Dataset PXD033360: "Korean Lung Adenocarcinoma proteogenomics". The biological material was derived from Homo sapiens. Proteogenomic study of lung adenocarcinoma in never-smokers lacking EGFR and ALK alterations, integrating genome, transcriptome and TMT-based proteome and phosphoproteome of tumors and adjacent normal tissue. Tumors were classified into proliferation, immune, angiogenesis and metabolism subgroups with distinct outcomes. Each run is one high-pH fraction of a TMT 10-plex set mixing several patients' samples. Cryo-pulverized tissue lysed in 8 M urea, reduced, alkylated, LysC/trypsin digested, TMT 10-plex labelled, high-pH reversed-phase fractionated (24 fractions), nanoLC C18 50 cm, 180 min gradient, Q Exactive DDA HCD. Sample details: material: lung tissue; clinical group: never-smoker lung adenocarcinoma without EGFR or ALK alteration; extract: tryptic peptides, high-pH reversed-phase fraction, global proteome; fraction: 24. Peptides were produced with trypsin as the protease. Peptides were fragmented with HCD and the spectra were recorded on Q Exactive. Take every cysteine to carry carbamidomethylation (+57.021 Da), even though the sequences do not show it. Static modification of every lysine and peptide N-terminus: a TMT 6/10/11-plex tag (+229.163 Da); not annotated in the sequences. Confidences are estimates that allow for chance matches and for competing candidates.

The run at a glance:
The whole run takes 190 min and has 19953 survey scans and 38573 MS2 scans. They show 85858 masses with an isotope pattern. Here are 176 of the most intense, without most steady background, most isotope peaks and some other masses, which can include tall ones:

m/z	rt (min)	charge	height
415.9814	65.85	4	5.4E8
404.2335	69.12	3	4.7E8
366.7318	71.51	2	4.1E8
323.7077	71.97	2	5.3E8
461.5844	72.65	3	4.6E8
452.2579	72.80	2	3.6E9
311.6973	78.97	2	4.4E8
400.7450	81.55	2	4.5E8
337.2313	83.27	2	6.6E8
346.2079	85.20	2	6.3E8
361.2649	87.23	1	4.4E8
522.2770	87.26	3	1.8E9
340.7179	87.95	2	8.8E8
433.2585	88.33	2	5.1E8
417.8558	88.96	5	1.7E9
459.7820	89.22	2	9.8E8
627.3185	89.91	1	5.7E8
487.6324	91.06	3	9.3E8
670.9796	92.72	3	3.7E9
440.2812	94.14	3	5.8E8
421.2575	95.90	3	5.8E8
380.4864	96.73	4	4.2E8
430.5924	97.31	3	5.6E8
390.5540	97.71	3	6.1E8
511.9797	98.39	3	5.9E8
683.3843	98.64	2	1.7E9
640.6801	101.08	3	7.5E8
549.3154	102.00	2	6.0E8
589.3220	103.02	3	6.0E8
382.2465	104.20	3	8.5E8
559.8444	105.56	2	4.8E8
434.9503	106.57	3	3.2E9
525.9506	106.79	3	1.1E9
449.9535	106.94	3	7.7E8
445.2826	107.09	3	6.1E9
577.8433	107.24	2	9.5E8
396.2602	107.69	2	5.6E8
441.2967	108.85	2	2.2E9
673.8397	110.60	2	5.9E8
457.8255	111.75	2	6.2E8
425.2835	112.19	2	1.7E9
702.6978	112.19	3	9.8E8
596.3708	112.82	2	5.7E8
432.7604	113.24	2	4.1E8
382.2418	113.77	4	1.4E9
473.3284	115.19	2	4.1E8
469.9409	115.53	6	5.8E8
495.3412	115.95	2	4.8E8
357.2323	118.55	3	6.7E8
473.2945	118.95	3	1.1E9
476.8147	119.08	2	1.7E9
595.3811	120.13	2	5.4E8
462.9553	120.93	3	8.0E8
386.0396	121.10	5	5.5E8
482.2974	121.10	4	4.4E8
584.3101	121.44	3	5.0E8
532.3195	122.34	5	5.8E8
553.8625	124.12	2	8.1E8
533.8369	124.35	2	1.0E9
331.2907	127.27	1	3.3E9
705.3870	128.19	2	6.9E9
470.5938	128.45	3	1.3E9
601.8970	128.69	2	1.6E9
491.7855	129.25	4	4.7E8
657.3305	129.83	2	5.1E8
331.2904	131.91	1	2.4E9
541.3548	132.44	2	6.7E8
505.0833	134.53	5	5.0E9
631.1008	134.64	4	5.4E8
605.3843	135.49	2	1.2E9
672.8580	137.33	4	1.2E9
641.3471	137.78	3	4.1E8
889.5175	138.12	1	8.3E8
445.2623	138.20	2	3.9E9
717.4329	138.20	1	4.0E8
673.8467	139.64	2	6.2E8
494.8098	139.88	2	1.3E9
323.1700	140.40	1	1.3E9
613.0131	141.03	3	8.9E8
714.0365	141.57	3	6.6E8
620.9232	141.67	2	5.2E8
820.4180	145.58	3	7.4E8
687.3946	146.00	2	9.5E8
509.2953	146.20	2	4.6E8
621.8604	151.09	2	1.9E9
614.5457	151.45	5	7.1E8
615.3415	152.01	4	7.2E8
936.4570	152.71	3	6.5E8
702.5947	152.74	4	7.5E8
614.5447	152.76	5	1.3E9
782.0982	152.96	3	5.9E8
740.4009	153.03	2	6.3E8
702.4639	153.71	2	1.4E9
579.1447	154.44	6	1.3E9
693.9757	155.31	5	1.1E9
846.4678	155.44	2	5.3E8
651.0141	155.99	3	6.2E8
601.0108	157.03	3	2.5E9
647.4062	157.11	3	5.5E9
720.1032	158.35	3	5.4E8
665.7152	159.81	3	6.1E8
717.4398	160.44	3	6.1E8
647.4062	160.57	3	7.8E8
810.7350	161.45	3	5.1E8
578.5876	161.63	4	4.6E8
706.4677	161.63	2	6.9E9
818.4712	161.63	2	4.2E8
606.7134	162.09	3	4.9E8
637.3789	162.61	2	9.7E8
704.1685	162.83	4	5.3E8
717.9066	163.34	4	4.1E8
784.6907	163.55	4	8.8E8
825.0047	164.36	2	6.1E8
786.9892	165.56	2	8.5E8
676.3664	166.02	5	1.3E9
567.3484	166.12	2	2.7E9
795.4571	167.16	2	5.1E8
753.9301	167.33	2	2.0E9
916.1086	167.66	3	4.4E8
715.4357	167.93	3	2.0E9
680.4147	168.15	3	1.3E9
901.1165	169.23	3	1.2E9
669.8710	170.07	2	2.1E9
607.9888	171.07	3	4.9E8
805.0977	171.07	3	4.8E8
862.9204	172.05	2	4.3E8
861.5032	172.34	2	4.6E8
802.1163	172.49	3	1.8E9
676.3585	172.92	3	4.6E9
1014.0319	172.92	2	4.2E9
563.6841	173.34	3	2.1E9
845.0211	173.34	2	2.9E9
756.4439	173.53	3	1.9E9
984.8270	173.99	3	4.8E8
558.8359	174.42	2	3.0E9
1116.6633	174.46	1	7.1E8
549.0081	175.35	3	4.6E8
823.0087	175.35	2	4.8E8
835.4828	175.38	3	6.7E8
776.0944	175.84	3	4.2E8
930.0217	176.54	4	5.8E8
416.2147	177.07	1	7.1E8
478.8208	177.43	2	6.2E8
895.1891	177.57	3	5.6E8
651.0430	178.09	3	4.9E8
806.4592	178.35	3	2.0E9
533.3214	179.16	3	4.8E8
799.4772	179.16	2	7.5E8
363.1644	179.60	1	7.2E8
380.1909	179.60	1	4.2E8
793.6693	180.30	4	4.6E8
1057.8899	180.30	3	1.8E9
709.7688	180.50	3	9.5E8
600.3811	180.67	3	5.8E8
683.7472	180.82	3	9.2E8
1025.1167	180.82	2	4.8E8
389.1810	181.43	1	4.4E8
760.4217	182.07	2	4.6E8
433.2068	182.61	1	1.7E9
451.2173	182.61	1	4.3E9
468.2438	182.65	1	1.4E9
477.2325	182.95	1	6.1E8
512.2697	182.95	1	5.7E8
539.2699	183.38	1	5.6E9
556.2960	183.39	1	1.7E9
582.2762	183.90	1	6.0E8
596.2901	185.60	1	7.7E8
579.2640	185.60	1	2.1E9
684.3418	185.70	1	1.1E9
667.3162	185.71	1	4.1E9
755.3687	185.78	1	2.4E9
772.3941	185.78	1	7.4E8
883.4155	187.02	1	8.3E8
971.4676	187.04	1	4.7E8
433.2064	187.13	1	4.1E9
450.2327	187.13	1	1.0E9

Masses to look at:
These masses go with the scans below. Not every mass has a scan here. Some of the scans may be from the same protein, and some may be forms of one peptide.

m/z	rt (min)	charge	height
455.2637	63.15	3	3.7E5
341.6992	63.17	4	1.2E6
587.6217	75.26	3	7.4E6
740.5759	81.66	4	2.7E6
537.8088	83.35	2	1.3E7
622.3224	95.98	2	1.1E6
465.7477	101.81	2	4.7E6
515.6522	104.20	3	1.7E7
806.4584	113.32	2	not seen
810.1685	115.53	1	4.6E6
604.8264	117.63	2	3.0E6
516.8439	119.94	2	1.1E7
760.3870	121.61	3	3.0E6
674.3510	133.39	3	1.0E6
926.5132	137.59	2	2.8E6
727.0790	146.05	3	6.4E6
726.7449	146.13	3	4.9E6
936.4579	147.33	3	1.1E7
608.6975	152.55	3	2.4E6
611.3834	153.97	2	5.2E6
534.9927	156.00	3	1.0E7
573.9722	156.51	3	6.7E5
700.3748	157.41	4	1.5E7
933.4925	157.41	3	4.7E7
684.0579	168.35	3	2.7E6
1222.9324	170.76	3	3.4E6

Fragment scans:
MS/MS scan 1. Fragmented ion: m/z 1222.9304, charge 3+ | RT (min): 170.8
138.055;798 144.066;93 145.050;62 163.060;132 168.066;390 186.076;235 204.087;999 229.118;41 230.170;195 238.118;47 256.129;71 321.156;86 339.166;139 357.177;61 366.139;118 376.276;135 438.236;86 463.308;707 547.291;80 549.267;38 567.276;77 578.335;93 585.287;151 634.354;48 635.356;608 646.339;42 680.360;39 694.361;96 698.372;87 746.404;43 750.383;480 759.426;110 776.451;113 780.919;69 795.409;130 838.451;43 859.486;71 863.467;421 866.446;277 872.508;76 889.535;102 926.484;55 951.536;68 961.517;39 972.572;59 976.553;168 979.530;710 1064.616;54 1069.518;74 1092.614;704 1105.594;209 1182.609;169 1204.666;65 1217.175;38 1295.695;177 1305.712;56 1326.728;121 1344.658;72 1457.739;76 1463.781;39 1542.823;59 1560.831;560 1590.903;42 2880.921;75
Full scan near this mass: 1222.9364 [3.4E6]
Plausible peptides: none found

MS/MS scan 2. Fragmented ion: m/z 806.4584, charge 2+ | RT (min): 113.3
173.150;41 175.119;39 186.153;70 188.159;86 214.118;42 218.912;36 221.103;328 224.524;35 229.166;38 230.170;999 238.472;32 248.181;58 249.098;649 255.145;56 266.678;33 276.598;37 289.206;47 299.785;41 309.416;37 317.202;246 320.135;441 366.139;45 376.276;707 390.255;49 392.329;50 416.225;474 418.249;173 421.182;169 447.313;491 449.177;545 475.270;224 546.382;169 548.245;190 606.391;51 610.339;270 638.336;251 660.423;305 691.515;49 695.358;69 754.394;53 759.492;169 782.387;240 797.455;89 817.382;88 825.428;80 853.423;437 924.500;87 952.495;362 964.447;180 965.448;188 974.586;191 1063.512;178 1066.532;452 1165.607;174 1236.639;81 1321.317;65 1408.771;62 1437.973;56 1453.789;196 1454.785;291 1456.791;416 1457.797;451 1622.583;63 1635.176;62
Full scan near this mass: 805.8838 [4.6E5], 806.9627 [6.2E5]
Plausible peptides:
* STGYGSAVNVAK: 99%
Source protein: Alcohol dehydrogenase 1A (ADH1A, P07327) (or a close relative)
Identified fragments: whole tag at 230.170; y1 at 376.276; y2 at 447.313; b9 at 1066.532; b7 at 853.423; b8 at 952.495; y4 at 660.423; a4 at 610.339; b4 at 638.336; b1 at 317.202; b6 at 782.387; b3 at 475.270; y8 at 974.586; b10 at 1165.607; b2 at 418.249; y5 at 759.492; y3 at 546.382; parent-H2O++ at 797.455; a8 at 924.500; b11 at 1236.639; a7 at 825.428; b5 at 695.358; a6 at 754.394; a2 at 390.255; a1 at 289.206

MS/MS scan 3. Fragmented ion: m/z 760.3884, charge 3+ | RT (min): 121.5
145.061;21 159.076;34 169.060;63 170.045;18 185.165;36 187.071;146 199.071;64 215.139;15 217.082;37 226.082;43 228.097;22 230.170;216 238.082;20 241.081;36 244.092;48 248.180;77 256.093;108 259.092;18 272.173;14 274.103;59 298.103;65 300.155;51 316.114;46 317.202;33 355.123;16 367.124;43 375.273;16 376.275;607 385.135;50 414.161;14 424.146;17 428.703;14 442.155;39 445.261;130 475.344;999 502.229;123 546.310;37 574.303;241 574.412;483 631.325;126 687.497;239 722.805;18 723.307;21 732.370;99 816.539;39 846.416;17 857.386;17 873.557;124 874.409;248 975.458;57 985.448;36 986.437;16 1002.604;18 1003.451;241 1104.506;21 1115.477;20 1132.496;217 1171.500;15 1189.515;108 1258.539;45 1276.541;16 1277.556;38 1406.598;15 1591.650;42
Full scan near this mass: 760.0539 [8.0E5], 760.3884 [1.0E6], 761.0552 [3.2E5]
Plausible peptides:
* SQEGENEEGSEGELVVK picked at isotope +1: 99%
Source protein: Phosphatidylinositol 3,4,5-trisphosphate 5-phosphatase 1 (INPP5D, Q92835)
Identified fragments: y2 at 475.344; y1 at 376.275; y3 at 574.412; b6 at 874.409; b7 at 1003.451; b3 at 574.303; y4 at 687.497; b8 at 1132.496; whole tag at 230.170; internal-EG at 187.071; b2 at 445.261; b4 at 631.325; y6 at 873.557; internal-EGS-H2O at 256.093; b9 at 1189.515; internal-EGE-H2O at 298.103; internal-SE-H2O at 199.071; internal-EG-H2O at 169.060; internal-EGS at 274.103; a7 at 975.458; internal-GEL at 300.155; internal-EN at 244.092; internal-EGE at 316.114; b10-H2O at 1258.539; internal-EN-H2O at 226.082; b13 at 1591.650; y5 at 816.539; internal-SE at 217.082; a3 at 546.310; b7-H2O at 985.448; internal-EE-H2O at 241.081; internal-EG-CO at 159.076; b1 at 317.202; internal-GS at 145.061; a8 at 1104.506; b8-NH3 at 1115.477; y7 at 1002.604; internal-EE at 259.092; b6-NH3 at 857.386; a6 at 846.416; b10 at 1276.541; b9-H2O at 1171.500

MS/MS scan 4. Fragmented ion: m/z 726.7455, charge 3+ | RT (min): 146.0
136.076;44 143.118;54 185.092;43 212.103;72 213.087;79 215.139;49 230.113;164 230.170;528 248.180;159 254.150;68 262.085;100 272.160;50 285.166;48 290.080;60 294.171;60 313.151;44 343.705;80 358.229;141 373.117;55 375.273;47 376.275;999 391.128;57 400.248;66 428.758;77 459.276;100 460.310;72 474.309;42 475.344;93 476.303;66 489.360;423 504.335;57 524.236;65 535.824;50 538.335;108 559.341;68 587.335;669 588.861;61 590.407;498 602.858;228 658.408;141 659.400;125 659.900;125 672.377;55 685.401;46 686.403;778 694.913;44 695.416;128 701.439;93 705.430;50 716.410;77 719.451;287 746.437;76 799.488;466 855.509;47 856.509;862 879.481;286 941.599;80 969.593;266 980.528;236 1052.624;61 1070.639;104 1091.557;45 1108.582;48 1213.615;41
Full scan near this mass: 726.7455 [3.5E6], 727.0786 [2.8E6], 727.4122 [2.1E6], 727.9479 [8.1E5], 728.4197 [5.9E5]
Plausible peptides:
* QTQVLGLTQTCETLK: 99%
Source protein: Integrin alpha-M (ITGAM, P11215)
Identified fragments: y1 at 376.275; b6 at 856.509; b4 at 686.403; b3 at 587.335; whole tag at 230.170; y3 at 590.407; b5 at 799.488; y2 at 489.360; y4 at 719.451; y5 at 879.481; b7 at 969.593; y6 at 980.528; internal-TQ at 230.113; b1 at 358.229; a4 at 658.408; b8 at 1070.639; b2 at 459.276; internal-TC at 262.085; y4-H2O at 701.439; a7 at 941.599; internal-TQ-H2O at 212.103; a3 at 559.341; internal-GLT-H2O at 254.150; b8-H2O at 1052.624; internal-CE at 290.080; internal-TCE at 391.128; internal-TCE-H2O at 373.117; internal-GLT at 272.160; internal-LT at 215.139; y7 at 1108.582; y7-NH3 at 1091.557

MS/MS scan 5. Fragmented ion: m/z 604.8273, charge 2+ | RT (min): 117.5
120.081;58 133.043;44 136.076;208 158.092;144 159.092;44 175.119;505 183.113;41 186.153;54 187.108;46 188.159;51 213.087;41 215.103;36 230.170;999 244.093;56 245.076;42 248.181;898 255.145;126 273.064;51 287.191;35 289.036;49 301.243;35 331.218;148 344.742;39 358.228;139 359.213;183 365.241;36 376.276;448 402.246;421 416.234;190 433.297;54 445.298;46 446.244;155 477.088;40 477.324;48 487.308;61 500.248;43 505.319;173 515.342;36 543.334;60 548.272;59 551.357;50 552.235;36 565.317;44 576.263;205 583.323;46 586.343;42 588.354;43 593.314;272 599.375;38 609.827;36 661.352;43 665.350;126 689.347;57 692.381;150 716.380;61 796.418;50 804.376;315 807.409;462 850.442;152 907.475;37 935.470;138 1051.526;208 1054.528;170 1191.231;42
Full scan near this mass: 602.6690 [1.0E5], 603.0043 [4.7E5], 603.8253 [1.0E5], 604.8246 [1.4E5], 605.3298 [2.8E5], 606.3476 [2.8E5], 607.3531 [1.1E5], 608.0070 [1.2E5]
Plausible peptides:
* ESFVDQVR: 99%
Source protein: Serine/threonine-protein kinase WNK1 (WNK1, Q9H4A3)
Identified fragments: whole tag at 230.170; y1 at 175.119; b5 at 807.409; y3 at 402.246; b3 at 593.314; b1 at 359.213; b2 at 446.244; y7 at 850.442; b4 at 692.381; a1 at 331.218; y1-NH3 at 158.092; b6 at 935.470; immonium F at 120.081; a3 at 565.317; y4-NH3 at 500.248; a6 at 907.475

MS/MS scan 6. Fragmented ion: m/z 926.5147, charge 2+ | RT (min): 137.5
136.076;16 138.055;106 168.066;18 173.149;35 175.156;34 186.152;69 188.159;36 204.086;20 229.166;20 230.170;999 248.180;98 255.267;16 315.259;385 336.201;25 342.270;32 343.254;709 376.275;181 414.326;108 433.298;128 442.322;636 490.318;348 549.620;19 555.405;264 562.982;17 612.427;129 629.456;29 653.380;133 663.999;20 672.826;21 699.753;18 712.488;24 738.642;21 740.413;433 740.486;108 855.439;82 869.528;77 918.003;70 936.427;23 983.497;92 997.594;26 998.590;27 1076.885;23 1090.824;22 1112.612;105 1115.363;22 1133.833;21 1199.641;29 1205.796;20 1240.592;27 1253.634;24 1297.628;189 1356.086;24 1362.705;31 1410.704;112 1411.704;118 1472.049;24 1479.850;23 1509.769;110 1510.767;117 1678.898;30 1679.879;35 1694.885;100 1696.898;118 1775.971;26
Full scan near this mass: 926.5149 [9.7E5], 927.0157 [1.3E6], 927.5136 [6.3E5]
Plausible peptides:
* IVLGQEQDSYGGK: 99%
Source protein: Serum amyloid P-component (APCS, P02743)
Identified fragments: whole tag at 230.170; b1 at 343.254; b2 at 442.322; y5 at 740.413; a1 at 315.259; y3 at 490.318; b3 at 555.405; y10 at 1297.628; y1 at 376.275; y4 at 653.380; b4 at 612.427; y2 at 433.298; y11 iso1 at 1411.704; y12 iso1 at 1510.767; y11 at 1410.704; y12 at 1509.769; b5 at 740.486; a2 at 414.326; b8 at 1112.612; y7 at 983.497; y6 at 855.439; b6 at 869.528; parent-NH3++ at 918.003; b10 at 1362.705; b9 at 1199.641; b7 iso1 at 998.590; y9 at 1240.592; b7 at 997.594; a5 at 712.488; immonium Y at 136.076

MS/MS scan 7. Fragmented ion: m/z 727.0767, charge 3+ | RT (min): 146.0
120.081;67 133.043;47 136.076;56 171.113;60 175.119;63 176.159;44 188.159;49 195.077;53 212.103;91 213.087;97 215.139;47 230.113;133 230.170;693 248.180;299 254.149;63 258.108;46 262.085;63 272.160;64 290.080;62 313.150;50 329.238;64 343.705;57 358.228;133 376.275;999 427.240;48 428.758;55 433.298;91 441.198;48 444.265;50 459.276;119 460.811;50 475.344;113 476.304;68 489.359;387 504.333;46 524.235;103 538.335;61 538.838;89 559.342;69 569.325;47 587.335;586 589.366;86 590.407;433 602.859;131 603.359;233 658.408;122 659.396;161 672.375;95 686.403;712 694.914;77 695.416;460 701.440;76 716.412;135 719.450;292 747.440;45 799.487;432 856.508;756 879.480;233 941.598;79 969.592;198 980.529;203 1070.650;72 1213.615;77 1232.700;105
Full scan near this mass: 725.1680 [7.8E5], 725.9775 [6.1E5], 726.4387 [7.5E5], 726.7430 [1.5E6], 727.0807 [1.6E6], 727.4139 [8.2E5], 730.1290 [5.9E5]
Plausible peptides:
* QTQVLGLTQTCETLK picked at isotope +1: 95%
Source protein: Integrin alpha-M (ITGAM, P11215)
Identified fragments: y1 at 376.275; b6 at 856.508; b4 at 686.403; whole tag at 230.170; b3 at 587.335; y3 at 590.407; b5 at 799.487; y2 at 489.359; y4 at 719.450; y5 at 879.480; y6 at 980.529; b7 at 969.592; b1 at 358.228; internal-TQ at 230.113; a4 at 658.408; b2 at 459.276; internal-TQ-H2O at 212.103; a7 at 941.598; y4-H2O at 701.440; b8 at 1070.650; a3 at 559.342; internal-GLT at 272.160; internal-GLT-H2O at 254.149; internal-TC at 262.085; internal-CE at 290.080; internal-LG at 171.113; b3-H2O at 569.325; internal-LT at 215.139; immonium C(cam) at 133.043

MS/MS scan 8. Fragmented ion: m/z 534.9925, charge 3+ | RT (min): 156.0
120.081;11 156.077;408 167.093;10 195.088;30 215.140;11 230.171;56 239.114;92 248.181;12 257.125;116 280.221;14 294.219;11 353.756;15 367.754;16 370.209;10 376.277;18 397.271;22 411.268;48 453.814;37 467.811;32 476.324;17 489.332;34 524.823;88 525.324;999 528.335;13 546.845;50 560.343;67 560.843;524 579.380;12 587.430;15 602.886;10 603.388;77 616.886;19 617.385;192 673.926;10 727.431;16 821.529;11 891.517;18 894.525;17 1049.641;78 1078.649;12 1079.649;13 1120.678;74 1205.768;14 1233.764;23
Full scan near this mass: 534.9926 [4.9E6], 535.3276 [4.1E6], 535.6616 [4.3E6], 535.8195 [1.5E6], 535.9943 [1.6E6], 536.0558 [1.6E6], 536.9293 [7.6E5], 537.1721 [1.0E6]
Plausible peptides:
* KFSLDALITH: 99%
Source protein: Alcohol dehydrogenase 1A (ADH1A, P07327) (or a close relative)
Identified fragments: b5++ at 525.324; b6++ at 560.843; y1 at 156.077; b7++ at 617.385; y2 at 257.125; y2-H2O at 239.114; b5 at 1049.641; b6 at 1120.678; whole tag at 230.171; b3++ at 411.268; b4++ at 467.811; b7 at 1233.764; b2++ at 367.754; b1 at 587.430; a7 at 1205.768; internal-IT at 215.140; b1++ at 294.219; immonium F at 120.081; b3 at 821.529; y3 at 370.209; b8++ at 673.926

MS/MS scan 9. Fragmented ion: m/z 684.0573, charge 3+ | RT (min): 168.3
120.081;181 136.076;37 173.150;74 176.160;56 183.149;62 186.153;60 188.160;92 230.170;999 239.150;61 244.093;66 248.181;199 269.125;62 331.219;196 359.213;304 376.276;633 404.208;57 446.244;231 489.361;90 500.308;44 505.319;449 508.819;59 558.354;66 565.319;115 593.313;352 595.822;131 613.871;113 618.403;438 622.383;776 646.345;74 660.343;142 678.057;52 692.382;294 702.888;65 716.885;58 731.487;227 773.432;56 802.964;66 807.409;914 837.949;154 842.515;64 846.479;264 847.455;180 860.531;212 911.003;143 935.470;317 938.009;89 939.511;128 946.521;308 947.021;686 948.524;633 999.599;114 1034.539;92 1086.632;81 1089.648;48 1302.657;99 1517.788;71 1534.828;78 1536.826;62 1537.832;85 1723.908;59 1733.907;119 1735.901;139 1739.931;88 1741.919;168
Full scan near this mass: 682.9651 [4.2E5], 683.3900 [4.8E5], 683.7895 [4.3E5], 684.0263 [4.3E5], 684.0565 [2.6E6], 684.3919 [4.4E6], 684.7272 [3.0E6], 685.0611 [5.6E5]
Against scan 5, the neutral mass is about 841.51 Da heavier. Shared peaks include scan 5's b1, b2, b3, b4, b5 and b6.
Plausible peptides:
* ESFVDQVREIIEK: 99%
Source protein: Serine/threonine-protein kinase WNK1 (WNK1, Q9H4A3)
Identified fragments: whole tag at 230.170; b5 at 807.409; y8++ at 622.383; y1 at 376.276; y2 at 505.319; y3 at 618.403; b3 at 593.313; b6 at 935.470; b1 at 359.213; b4 at 692.382; y12++ at 846.479; b2 at 446.244; y4 at 731.487; y5 at 860.531; a1 at 331.219; immonium F at 120.081; b12++ at 837.949; b9++ at 660.343; b8++ at 595.822; a3 at 565.319; y6-NH3 at 999.599; y8-NH3++ at 613.871; b9-NH3 at 1302.657; b7 at 1034.539; y11++ at 802.964; internal-DQ at 244.093; y7++ at 558.354; y5-H2O at 842.515; y6++ at 508.819; b10++ at 716.885; b11++ at 773.432; parent-H2O+++ at 678.057; y6-NH3++ at 500.308

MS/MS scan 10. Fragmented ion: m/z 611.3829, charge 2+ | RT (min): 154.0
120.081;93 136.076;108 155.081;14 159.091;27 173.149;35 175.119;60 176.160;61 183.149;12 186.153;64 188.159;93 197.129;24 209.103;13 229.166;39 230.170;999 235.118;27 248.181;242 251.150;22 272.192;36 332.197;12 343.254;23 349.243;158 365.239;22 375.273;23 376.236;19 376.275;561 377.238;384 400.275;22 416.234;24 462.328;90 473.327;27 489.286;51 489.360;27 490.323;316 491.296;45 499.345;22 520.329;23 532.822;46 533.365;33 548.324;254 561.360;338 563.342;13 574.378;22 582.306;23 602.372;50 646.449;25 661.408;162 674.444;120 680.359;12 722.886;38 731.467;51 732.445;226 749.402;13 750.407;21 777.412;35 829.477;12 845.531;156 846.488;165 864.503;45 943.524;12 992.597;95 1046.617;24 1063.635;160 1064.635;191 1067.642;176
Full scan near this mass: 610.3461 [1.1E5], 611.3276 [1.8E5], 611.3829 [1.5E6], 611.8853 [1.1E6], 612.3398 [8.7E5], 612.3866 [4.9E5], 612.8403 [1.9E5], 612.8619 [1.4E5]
Plausible peptides:
* FLALGDK: 99%
Source protein: Phosphatidylinositol 3,4,5-trisphosphate 5-phosphatase 1 (INPP5D, Q92835)
Identified fragments: whole tag at 230.170; y1 at 376.275; b1 at 377.238; b3 at 561.360; b2 at 490.323; y3 at 548.324; y5 at 732.445; b6 at 846.488; y4 at 661.408; a1 at 349.243; y6 at 845.531; b4 at 674.444; immonium F at 120.081; a2 at 462.328; b5 at 731.467; parent-H2O++ at 602.372; a3 at 533.365; a4 at 646.449

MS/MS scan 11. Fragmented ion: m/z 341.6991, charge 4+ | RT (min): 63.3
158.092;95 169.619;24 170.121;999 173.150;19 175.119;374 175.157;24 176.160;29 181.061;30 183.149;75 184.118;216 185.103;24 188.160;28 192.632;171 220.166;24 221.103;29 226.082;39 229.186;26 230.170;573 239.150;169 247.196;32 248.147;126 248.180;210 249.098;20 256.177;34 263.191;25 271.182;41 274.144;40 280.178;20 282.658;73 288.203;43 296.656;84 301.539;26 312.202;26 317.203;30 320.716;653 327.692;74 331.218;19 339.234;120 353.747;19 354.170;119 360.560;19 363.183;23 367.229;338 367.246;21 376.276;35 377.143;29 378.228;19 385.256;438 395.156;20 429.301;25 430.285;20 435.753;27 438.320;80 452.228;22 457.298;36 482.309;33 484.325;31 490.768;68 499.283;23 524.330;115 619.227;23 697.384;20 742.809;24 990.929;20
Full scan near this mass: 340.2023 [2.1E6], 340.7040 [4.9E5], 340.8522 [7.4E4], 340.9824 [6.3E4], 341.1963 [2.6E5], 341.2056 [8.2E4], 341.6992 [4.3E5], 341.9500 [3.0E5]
Plausible peptides:
* HQNDVRPIR: 99%
Source protein: Triple functional domain protein (TRIO, O75962)
Identified fragments: y5++ at 320.716; whole tag at 230.170; y3 at 385.256; y1 at 175.119; b1 at 367.229; b1++ at 184.118; b2++ at 248.147; a1 at 339.234; b4-NH3++ at 354.170; y4-NH3 at 524.330; y1-NH3 at 158.092; b3-NH3++ at 296.656; y8-NH3++ at 490.768; y2 at 288.203; y4++ at 271.182; internal-VR at 256.177; y5-NH3++ at 312.202; y8++ at 499.283; y3-H2O at 367.246; y6++ at 378.228

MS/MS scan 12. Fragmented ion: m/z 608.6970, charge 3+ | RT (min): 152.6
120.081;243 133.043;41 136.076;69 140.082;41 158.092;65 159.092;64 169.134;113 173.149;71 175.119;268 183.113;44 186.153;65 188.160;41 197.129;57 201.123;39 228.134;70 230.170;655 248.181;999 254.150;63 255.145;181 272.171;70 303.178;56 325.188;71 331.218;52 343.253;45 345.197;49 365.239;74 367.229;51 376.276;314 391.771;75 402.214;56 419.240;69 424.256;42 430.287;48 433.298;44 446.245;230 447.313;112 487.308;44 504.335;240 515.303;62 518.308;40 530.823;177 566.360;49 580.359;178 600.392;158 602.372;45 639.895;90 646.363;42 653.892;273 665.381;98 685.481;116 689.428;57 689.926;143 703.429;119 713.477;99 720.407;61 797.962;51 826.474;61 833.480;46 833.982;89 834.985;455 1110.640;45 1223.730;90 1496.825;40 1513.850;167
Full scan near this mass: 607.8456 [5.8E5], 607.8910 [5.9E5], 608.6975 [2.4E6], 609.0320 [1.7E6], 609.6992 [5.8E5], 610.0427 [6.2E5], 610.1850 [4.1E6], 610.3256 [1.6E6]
Plausible peptides:
* TDLSGKVFVFPR: 99%
Source protein: Serum amyloid P-component (APCS, P02743)
Identified fragments: whole tag at 230.170; b8++ at 653.892; y1 at 175.119; immonium F at 120.081; b2 at 446.245; y2-NH3 at 255.145; b7++ at 580.359; b6++ at 530.823; y10++ at 689.926; b9++ at 703.429; y5 at 665.381; y2 at 272.171; y3 at 419.240; y1-NH3 at 158.092; y3-NH3 at 402.214; b1 at 331.218; b4 at 646.363; y4 at 518.308

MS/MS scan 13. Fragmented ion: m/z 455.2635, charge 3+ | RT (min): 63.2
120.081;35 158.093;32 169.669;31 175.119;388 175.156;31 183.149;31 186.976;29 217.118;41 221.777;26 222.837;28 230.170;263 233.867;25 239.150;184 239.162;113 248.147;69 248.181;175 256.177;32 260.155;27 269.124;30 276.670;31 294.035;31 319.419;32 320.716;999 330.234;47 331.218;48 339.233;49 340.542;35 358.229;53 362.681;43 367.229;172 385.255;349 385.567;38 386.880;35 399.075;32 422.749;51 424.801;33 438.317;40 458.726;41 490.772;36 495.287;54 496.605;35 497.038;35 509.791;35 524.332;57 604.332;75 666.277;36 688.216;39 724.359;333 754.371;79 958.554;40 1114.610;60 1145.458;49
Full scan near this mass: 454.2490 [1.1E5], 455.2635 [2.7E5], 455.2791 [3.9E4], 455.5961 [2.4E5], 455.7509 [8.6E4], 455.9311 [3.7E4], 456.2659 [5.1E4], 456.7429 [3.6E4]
Same neutral mass as scan 11, in a different charge state and at about the same time. The peaks in common include scan 11's b1, b2++, y1, y3 and y5++.
Plausible peptides:
* HQNDVRPIR: 90%
Source protein: Triple functional domain protein (TRIO, O75962)
Identified fragments: y5++ at 320.716; y1 at 175.119; y3 at 385.255; b4 at 724.359; whole tag at 230.170; b1 at 367.229; b2++ at 248.147; y4-NH3 at 524.332; b2 at 495.287; a1 at 339.233; b4++ at 362.681; y8-NH3++ at 490.772; internal-VR at 256.177; y1-NH3 at 158.093

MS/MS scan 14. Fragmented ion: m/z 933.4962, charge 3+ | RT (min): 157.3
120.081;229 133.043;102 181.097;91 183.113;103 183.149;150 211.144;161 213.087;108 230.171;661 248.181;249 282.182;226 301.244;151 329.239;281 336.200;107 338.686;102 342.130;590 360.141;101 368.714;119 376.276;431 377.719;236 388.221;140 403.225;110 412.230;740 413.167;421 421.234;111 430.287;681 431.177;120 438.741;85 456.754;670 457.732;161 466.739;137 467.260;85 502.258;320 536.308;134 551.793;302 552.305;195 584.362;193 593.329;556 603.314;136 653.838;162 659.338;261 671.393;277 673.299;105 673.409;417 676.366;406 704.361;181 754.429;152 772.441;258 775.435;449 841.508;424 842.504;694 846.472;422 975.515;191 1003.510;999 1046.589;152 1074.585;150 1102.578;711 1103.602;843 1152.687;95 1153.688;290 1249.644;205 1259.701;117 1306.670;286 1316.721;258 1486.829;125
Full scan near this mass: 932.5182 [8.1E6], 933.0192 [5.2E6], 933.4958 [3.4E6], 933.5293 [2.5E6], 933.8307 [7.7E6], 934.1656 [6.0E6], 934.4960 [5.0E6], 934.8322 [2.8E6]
Plausible peptides:
* VTPGSTCAVFGLGGVGLSAIMGCK picked at isotope +1: 99%
Source protein: Alcohol dehydrogenase 1A (ADH1A, P07327)
Identified fragments: b8 at 1003.510; b9 at 1102.578; b2 at 430.287; whole tag at 230.171; y3 at 593.329; y1 at 376.276; b11 at 1306.670; b1 at 329.239; b5 at 671.393; b6 at 772.441; immonium F at 120.081; b10 at 1249.644; b4 at 584.362; a8 at 975.515; b6-H2O at 754.429; a1 at 301.244; a9 at 1074.585; y2 at 536.308; immonium C(cam) at 133.043

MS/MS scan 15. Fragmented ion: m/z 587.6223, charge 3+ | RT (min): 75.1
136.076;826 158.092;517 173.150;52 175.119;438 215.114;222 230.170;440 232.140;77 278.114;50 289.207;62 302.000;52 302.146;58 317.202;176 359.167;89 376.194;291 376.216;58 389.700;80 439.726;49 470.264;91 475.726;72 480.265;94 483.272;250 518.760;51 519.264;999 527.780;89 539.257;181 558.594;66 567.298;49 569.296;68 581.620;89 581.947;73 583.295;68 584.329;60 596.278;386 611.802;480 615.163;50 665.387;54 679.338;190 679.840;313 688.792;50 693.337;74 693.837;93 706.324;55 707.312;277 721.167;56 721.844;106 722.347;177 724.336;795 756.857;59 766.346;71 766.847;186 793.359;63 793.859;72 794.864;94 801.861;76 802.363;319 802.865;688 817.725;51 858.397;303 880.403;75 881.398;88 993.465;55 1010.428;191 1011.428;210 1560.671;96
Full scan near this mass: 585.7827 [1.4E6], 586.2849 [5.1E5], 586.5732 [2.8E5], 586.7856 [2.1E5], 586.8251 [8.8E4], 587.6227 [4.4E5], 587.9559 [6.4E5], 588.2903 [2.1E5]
Plausible peptides:
* SYSR(me2)GGGDQGYGSGR: 90%
Source protein: RNA-binding protein 3 (RBM3, P98179)
Identified fragments: b8++ at 519.264; immonium Y at 136.076; y7 at 724.336; y1-NH3 at 158.092; b10++ at 611.802; whole tag at 230.170; y1 at 175.119; y6 at 596.278; y4 at 376.194; y7-NH3 at 707.312; y2-NH3 at 215.114; y11 iso1 at 1011.428; y11 at 1010.428; y5 at 539.257; b12++ iso1 at 722.347; b1 at 317.202; b12++ at 721.844; b2 at 480.265; b11++ iso1 at 693.837; y4-NH3 at 359.167; parent-H2O+++ at 581.620; y2 at 232.140; b11++ at 693.337; parent-NH3+++ at 581.947; b9++ at 583.295; a1 at 289.207; b4++ at 376.216; y3-NH3 at 302.146; y7-H2O at 706.324; internal-GYG at 278.114; b3 at 567.298

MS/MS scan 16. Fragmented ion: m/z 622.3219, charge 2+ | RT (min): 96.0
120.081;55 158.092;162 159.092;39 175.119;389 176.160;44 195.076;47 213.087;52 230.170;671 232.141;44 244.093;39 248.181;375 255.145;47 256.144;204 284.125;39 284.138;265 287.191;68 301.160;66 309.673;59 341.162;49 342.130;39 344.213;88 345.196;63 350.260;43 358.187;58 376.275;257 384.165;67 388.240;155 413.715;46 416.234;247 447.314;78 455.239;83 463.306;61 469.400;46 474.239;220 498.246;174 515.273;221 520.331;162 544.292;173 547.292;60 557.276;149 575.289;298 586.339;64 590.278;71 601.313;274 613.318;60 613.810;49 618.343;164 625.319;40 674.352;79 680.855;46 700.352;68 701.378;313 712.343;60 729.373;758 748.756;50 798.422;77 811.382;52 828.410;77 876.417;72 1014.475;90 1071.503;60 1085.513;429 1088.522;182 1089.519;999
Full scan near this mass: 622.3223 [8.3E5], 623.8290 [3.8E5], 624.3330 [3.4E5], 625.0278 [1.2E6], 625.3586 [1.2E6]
Plausible peptides:
* GEQGQPWGR: 99%
Source protein: Integrin alpha-M (ITGAM, P11215)
Identified fragments: b5 at 729.373; whole tag at 230.170; y1 at 175.119; a5 at 701.378; b4 at 601.313; b2 at 416.234; y4 at 515.273; y4-NH3 at 498.246; b3 at 544.292; y1-NH3 at 158.092; a2 at 388.240; y7 at 828.410; y6 at 700.352; b1 at 287.191; parent-H2O++ at 613.318; b5-NH3 at 712.343; y7-NH3 at 811.382; parent-NH3++ at 613.810; internal-PWG at 341.162; y2 at 232.141; immonium W at 159.092

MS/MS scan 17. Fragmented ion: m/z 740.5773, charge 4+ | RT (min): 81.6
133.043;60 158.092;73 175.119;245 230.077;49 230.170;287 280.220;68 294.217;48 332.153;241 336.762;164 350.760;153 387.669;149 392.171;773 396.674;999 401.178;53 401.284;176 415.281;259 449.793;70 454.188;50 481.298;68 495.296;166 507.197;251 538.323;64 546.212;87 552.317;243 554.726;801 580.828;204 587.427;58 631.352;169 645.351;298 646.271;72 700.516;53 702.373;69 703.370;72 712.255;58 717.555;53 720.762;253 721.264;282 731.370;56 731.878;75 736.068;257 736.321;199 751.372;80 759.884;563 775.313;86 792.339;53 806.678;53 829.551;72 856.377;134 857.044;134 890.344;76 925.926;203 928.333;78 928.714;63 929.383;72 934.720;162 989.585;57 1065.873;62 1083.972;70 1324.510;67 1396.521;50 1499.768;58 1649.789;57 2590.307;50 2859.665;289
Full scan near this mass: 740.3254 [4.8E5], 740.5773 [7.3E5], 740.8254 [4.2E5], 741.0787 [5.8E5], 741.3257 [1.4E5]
Plausible peptides:
* KLECNGENDCGDNSDERDCGR picked at isotope +1: 99%
Source protein: Complement component C6 (C6, P13671)
Identified fragments: y6++ at 396.674; y9++ at 554.726; y3 at 392.171; b9++ at 759.884; b7++ at 645.351; whole tag at 230.170; y12++ iso1 at 721.264; b3++ at 415.281; parent-NH3++++ at 736.068; y12++ at 720.762; y4 at 507.197; y1 at 175.119; b5++ at 552.317; y5++ at 332.153; b6++ at 580.828; b12++ at 925.926; parent-NH3++++ iso1 at 736.321; b4++ at 495.296; b2++ at 350.760; y6-H2O++ at 387.669; b18+++ at 856.377; y9-NH3++ at 546.212; y6-NH3 at 775.313; b9-NH3++ at 751.372; y16++ at 928.333; y7-NH3 at 890.344; y1-NH3 at 158.092; y5-NH3 at 646.271; b3 at 829.551; b15++ at 1083.972; b8++ at 702.373; immonium C(cam) at 133.043; y12-NH3++ at 712.255; b1 at 587.427; b4 at 989.585; internal-DER at 401.178; b2 at 700.516; y6 at 792.339; y7++ at 454.188; internal-ND at 230.077; b1++ at 294.217

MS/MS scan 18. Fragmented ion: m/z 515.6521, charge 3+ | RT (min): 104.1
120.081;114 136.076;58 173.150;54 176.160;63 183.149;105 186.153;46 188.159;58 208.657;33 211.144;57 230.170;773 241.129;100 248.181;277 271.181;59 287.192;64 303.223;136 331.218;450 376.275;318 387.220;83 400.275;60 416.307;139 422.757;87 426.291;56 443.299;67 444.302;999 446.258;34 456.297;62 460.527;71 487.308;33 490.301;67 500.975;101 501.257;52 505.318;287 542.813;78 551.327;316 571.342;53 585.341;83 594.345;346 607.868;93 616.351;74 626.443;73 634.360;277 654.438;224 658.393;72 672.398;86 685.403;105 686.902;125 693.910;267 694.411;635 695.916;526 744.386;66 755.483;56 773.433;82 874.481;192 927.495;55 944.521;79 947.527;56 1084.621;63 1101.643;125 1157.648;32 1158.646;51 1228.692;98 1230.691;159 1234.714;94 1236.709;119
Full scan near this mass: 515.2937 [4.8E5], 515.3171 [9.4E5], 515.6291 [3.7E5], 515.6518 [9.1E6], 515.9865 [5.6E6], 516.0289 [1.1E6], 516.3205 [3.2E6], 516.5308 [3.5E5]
Plausible peptides:
* TIPITREEK: 99%
Source protein: Alpha-crystallin B chain (CRYAB, P02511)
Identified fragments: b2 at 444.302; whole tag at 230.170; b1 at 331.218; y1 at 376.275; y7++ at 551.327; y2 at 505.318; y3 at 634.360; b4 at 654.438; y5-NH3 at 874.481; a2 at 416.307; a1 at 303.223; y7 at 1101.643; internal-IP-CO at 183.149; y8++ at 607.868; b8++ at 585.341; y4-NH3++ at 387.220; y4-NH3 at 773.433; y7-NH3++ at 542.813; y3-H2O at 616.351; a4 at 626.443; y7-NH3 at 1084.621; b6++ at 456.297; internal-IP at 211.144; b5 at 755.483; b2-H2O at 426.291; y5++ at 446.258; y2-H2O at 487.308

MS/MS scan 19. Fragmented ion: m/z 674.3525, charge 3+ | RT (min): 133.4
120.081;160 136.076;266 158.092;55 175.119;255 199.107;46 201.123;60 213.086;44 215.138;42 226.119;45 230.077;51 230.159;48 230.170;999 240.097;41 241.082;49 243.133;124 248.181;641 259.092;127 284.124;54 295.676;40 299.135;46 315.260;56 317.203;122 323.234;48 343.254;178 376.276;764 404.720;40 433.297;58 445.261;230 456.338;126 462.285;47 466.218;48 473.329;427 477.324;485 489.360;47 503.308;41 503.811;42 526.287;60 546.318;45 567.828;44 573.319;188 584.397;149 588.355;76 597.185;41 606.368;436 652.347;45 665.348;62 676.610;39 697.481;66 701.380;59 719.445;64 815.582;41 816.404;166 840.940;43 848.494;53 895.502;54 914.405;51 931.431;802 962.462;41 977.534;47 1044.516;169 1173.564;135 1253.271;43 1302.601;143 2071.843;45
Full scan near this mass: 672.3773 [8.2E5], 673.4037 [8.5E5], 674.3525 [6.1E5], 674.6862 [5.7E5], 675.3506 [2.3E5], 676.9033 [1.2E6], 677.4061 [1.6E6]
Plausible peptides:
* SQQQDDIEELETK: 99%
Source protein: Serine/threonine-protein kinase WNK1 (WNK1, Q9H4A3)
Identified fragments: whole tag at 230.170; b6 at 931.431; y1 at 376.276; y2 at 477.324; y3 at 606.368; b2 at 445.261; b3 at 573.319; b7 at 1044.516; b5 at 816.404; b9 at 1302.601; b8 at 1173.564; internal-EE at 259.092; internal-IE at 243.133; b1 at 317.203; y3-H2O at 588.355; y4 at 719.445; b4 at 701.380; y5 at 848.494; b6-NH3 at 914.405; internal-EE-H2O at 241.082; y2-H2O++ at 230.159; y6 at 977.534; internal-IE-CO at 215.138

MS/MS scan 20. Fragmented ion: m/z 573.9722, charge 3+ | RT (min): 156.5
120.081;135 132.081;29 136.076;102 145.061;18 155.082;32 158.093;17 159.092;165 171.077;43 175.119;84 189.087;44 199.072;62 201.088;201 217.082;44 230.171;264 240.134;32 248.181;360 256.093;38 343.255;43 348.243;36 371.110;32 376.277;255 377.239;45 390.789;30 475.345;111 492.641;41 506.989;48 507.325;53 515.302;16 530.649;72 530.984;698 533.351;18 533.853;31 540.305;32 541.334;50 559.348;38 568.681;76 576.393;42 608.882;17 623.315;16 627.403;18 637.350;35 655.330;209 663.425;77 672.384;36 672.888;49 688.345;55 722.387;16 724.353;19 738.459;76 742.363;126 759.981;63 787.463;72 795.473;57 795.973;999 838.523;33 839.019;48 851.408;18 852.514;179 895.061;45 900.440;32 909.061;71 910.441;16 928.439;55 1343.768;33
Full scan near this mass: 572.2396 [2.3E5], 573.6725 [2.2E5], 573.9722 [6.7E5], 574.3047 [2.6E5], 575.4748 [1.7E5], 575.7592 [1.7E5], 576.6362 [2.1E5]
Plausible peptides:
* FYDSWESTVK: 99%
Source protein: Serine/threonine-protein kinase WNK1 (WNK1, Q9H4A3)
Identified fragments: whole tag at 230.171; y1 at 376.277; b3 at 655.330; immonium W at 159.092; immonium F at 120.081; b4 at 742.363; y2 at 475.345; immonium Y at 136.076; y4 at 663.425; b5 at 928.439; b1 at 377.239; y3 at 576.393; b2 at 540.305; b4-H2O at 724.353

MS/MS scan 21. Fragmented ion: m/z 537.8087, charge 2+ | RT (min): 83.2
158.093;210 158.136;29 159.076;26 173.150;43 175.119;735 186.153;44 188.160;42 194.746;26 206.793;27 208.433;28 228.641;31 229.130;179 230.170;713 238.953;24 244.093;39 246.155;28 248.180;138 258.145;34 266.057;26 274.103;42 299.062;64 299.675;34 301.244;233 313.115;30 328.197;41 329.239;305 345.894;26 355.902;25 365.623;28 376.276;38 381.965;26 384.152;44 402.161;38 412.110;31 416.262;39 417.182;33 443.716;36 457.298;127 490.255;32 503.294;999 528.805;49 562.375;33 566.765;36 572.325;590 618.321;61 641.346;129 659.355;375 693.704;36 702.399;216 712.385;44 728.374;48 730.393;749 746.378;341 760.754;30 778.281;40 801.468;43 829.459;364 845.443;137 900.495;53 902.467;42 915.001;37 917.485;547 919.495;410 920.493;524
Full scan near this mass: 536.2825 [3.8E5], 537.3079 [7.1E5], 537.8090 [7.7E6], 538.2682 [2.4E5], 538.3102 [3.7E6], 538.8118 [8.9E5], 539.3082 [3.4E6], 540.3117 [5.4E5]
Plausible peptides:
* VQDSAVAR: 99%
Source protein: Multimerin-2 (MMRN2, Q9H8L6)
Identified fragments: y5 at 503.294; b5 at 730.393; y1 at 175.119; whole tag at 230.170; b3 at 572.325; b4 at 659.355; b6 at 829.459; y7 at 746.378; b1 at 329.239; a1 at 301.244; a5 at 702.399; y1-NH3 at 158.093; y2-NH3 at 229.130; b4-H2O at 641.346; b2 at 457.298; y6 at 618.321; b7 at 900.495; parent-H2O++ at 528.805; y7-H2O at 728.374; b5-H2O at 712.385; a6 at 801.468; internal-DSA at 274.103; y3-NH3 at 328.197; y4 at 416.262; internal-QD at 244.093; internal-QDSA at 402.161; internal-SAV at 258.145; y2 at 246.155; internal-SA at 159.076

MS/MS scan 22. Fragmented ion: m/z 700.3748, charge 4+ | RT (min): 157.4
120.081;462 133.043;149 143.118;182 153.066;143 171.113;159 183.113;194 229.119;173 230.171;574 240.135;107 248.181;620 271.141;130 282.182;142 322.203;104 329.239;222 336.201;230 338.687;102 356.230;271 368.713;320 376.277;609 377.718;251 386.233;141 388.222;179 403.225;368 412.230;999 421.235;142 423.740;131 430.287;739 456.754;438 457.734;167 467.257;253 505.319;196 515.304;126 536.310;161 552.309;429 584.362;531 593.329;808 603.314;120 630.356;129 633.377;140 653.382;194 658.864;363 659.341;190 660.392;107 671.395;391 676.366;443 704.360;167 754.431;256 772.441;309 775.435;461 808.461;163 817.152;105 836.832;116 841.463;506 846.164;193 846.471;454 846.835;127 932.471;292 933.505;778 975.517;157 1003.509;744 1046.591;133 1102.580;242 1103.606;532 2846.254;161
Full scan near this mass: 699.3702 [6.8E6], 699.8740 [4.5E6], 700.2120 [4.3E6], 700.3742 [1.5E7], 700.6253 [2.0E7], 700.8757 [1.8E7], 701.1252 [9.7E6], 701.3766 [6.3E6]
Plausible peptides:
* VTPGSTCAVFGLGGVGLSAIMGCK picked at isotope +1: 90%
Source protein: Alcohol dehydrogenase 1A (ADH1A, P07327)
Identified fragments: y3 at 593.329; b8 at 1003.509; b2 at 430.287; y1 at 376.277; whole tag at 230.171; b4 at 584.362; immonium F at 120.081; b5 at 671.395; b6 at 772.441; b7 at 932.471; b6-H2O at 754.431; b9 at 1102.580; b1 at 329.239; b5-H2O at 653.382; y2 at 536.310; a8 at 975.517; immonium C(cam) at 133.043; internal-GGVG at 271.141

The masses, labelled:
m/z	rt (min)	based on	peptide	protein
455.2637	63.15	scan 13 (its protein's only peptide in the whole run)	HQNDVRPIR	TRIO (rests on one peptide)
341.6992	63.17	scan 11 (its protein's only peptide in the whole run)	HQNDVRPIR	TRIO (rests on one peptide)
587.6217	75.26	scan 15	SYSR(me2)GGGDQGYGSGR	RBM3
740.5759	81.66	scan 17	KLECNGENDCGDNSDERDCGR picked at isotope +1	C6
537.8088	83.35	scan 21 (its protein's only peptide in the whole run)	VQDSAVAR	MMRN2 (rests on one peptide)
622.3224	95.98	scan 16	GEQGQPWGR	ITGAM
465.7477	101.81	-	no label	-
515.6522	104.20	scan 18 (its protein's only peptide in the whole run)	TIPITREEK	CRYAB (rests on one peptide)
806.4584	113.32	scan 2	STGYGSAVNVAK	ADH1A (or a close relative)
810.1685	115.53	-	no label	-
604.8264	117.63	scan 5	ESFVDQVR	WNK1
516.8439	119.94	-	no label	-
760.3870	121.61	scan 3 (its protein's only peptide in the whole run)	SQEGENEEGSEGELVVK picked at isotope +1	INPP5D (rests on one peptide)
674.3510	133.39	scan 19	SQQQDDIEELETK	WNK1
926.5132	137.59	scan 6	IVLGQEQDSYGGK	APCS
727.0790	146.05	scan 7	QTQVLGLTQTCETLK picked at isotope +1	ITGAM
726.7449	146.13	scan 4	QTQVLGLTQTCETLK	ITGAM
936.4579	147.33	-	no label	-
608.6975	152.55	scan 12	TDLSGKVFVFPR	APCS
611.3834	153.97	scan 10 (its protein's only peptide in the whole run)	FLALGDK	INPP5D (rests on one peptide)
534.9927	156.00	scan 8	KFSLDALITH	ADH1A (or a close relative)
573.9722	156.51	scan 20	FYDSWESTVK	WNK1
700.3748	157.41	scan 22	VTPGSTCAVFGLGGVGLSAIMGCK picked at isotope +1	ADH1A
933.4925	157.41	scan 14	VTPGSTCAVFGLGGVGLSAIMGCK picked at isotope +1	ADH1A
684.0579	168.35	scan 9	ESFVDQVREIIEK	WNK1
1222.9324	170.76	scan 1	no label	-

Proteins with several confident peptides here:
- Scans 2, 8, 14 and 22: 3 peptides of Alcohol dehydrogenase 1A (ADH1A, P07327). These scans cover residues 178-213 and 340-349 of its 375 residues. 2 of the peptides could also come from a close relative.
- Scans 3 and 10: 2 peptides of Phosphatidylinositol 3,4,5-trisphosphate 5-phosphatase 1 (INPP5D, Q92835). These scans cover residues 562-568 and 763-779 of its 1189 residues.
- Scans 4, 7 and 16: 2 peptides of Integrin alpha-M (ITGAM, P11215). These scans cover residues 511-519 and 701-715 of its 1152 residues.
- Scans 5, 9, 19 and 20: 4 peptides of Serine/threonine-protein kinase WNK1 (WNK1, Q9H4A3). These scans cover residues 198-210, 283-292 and 1175-1187 of its 2382 residues.
- Scans 6 and 12: 2 peptides of Serum amyloid P-component (APCS, P02743). These scans cover residues 21-32 and 150-162 of its 223 residues.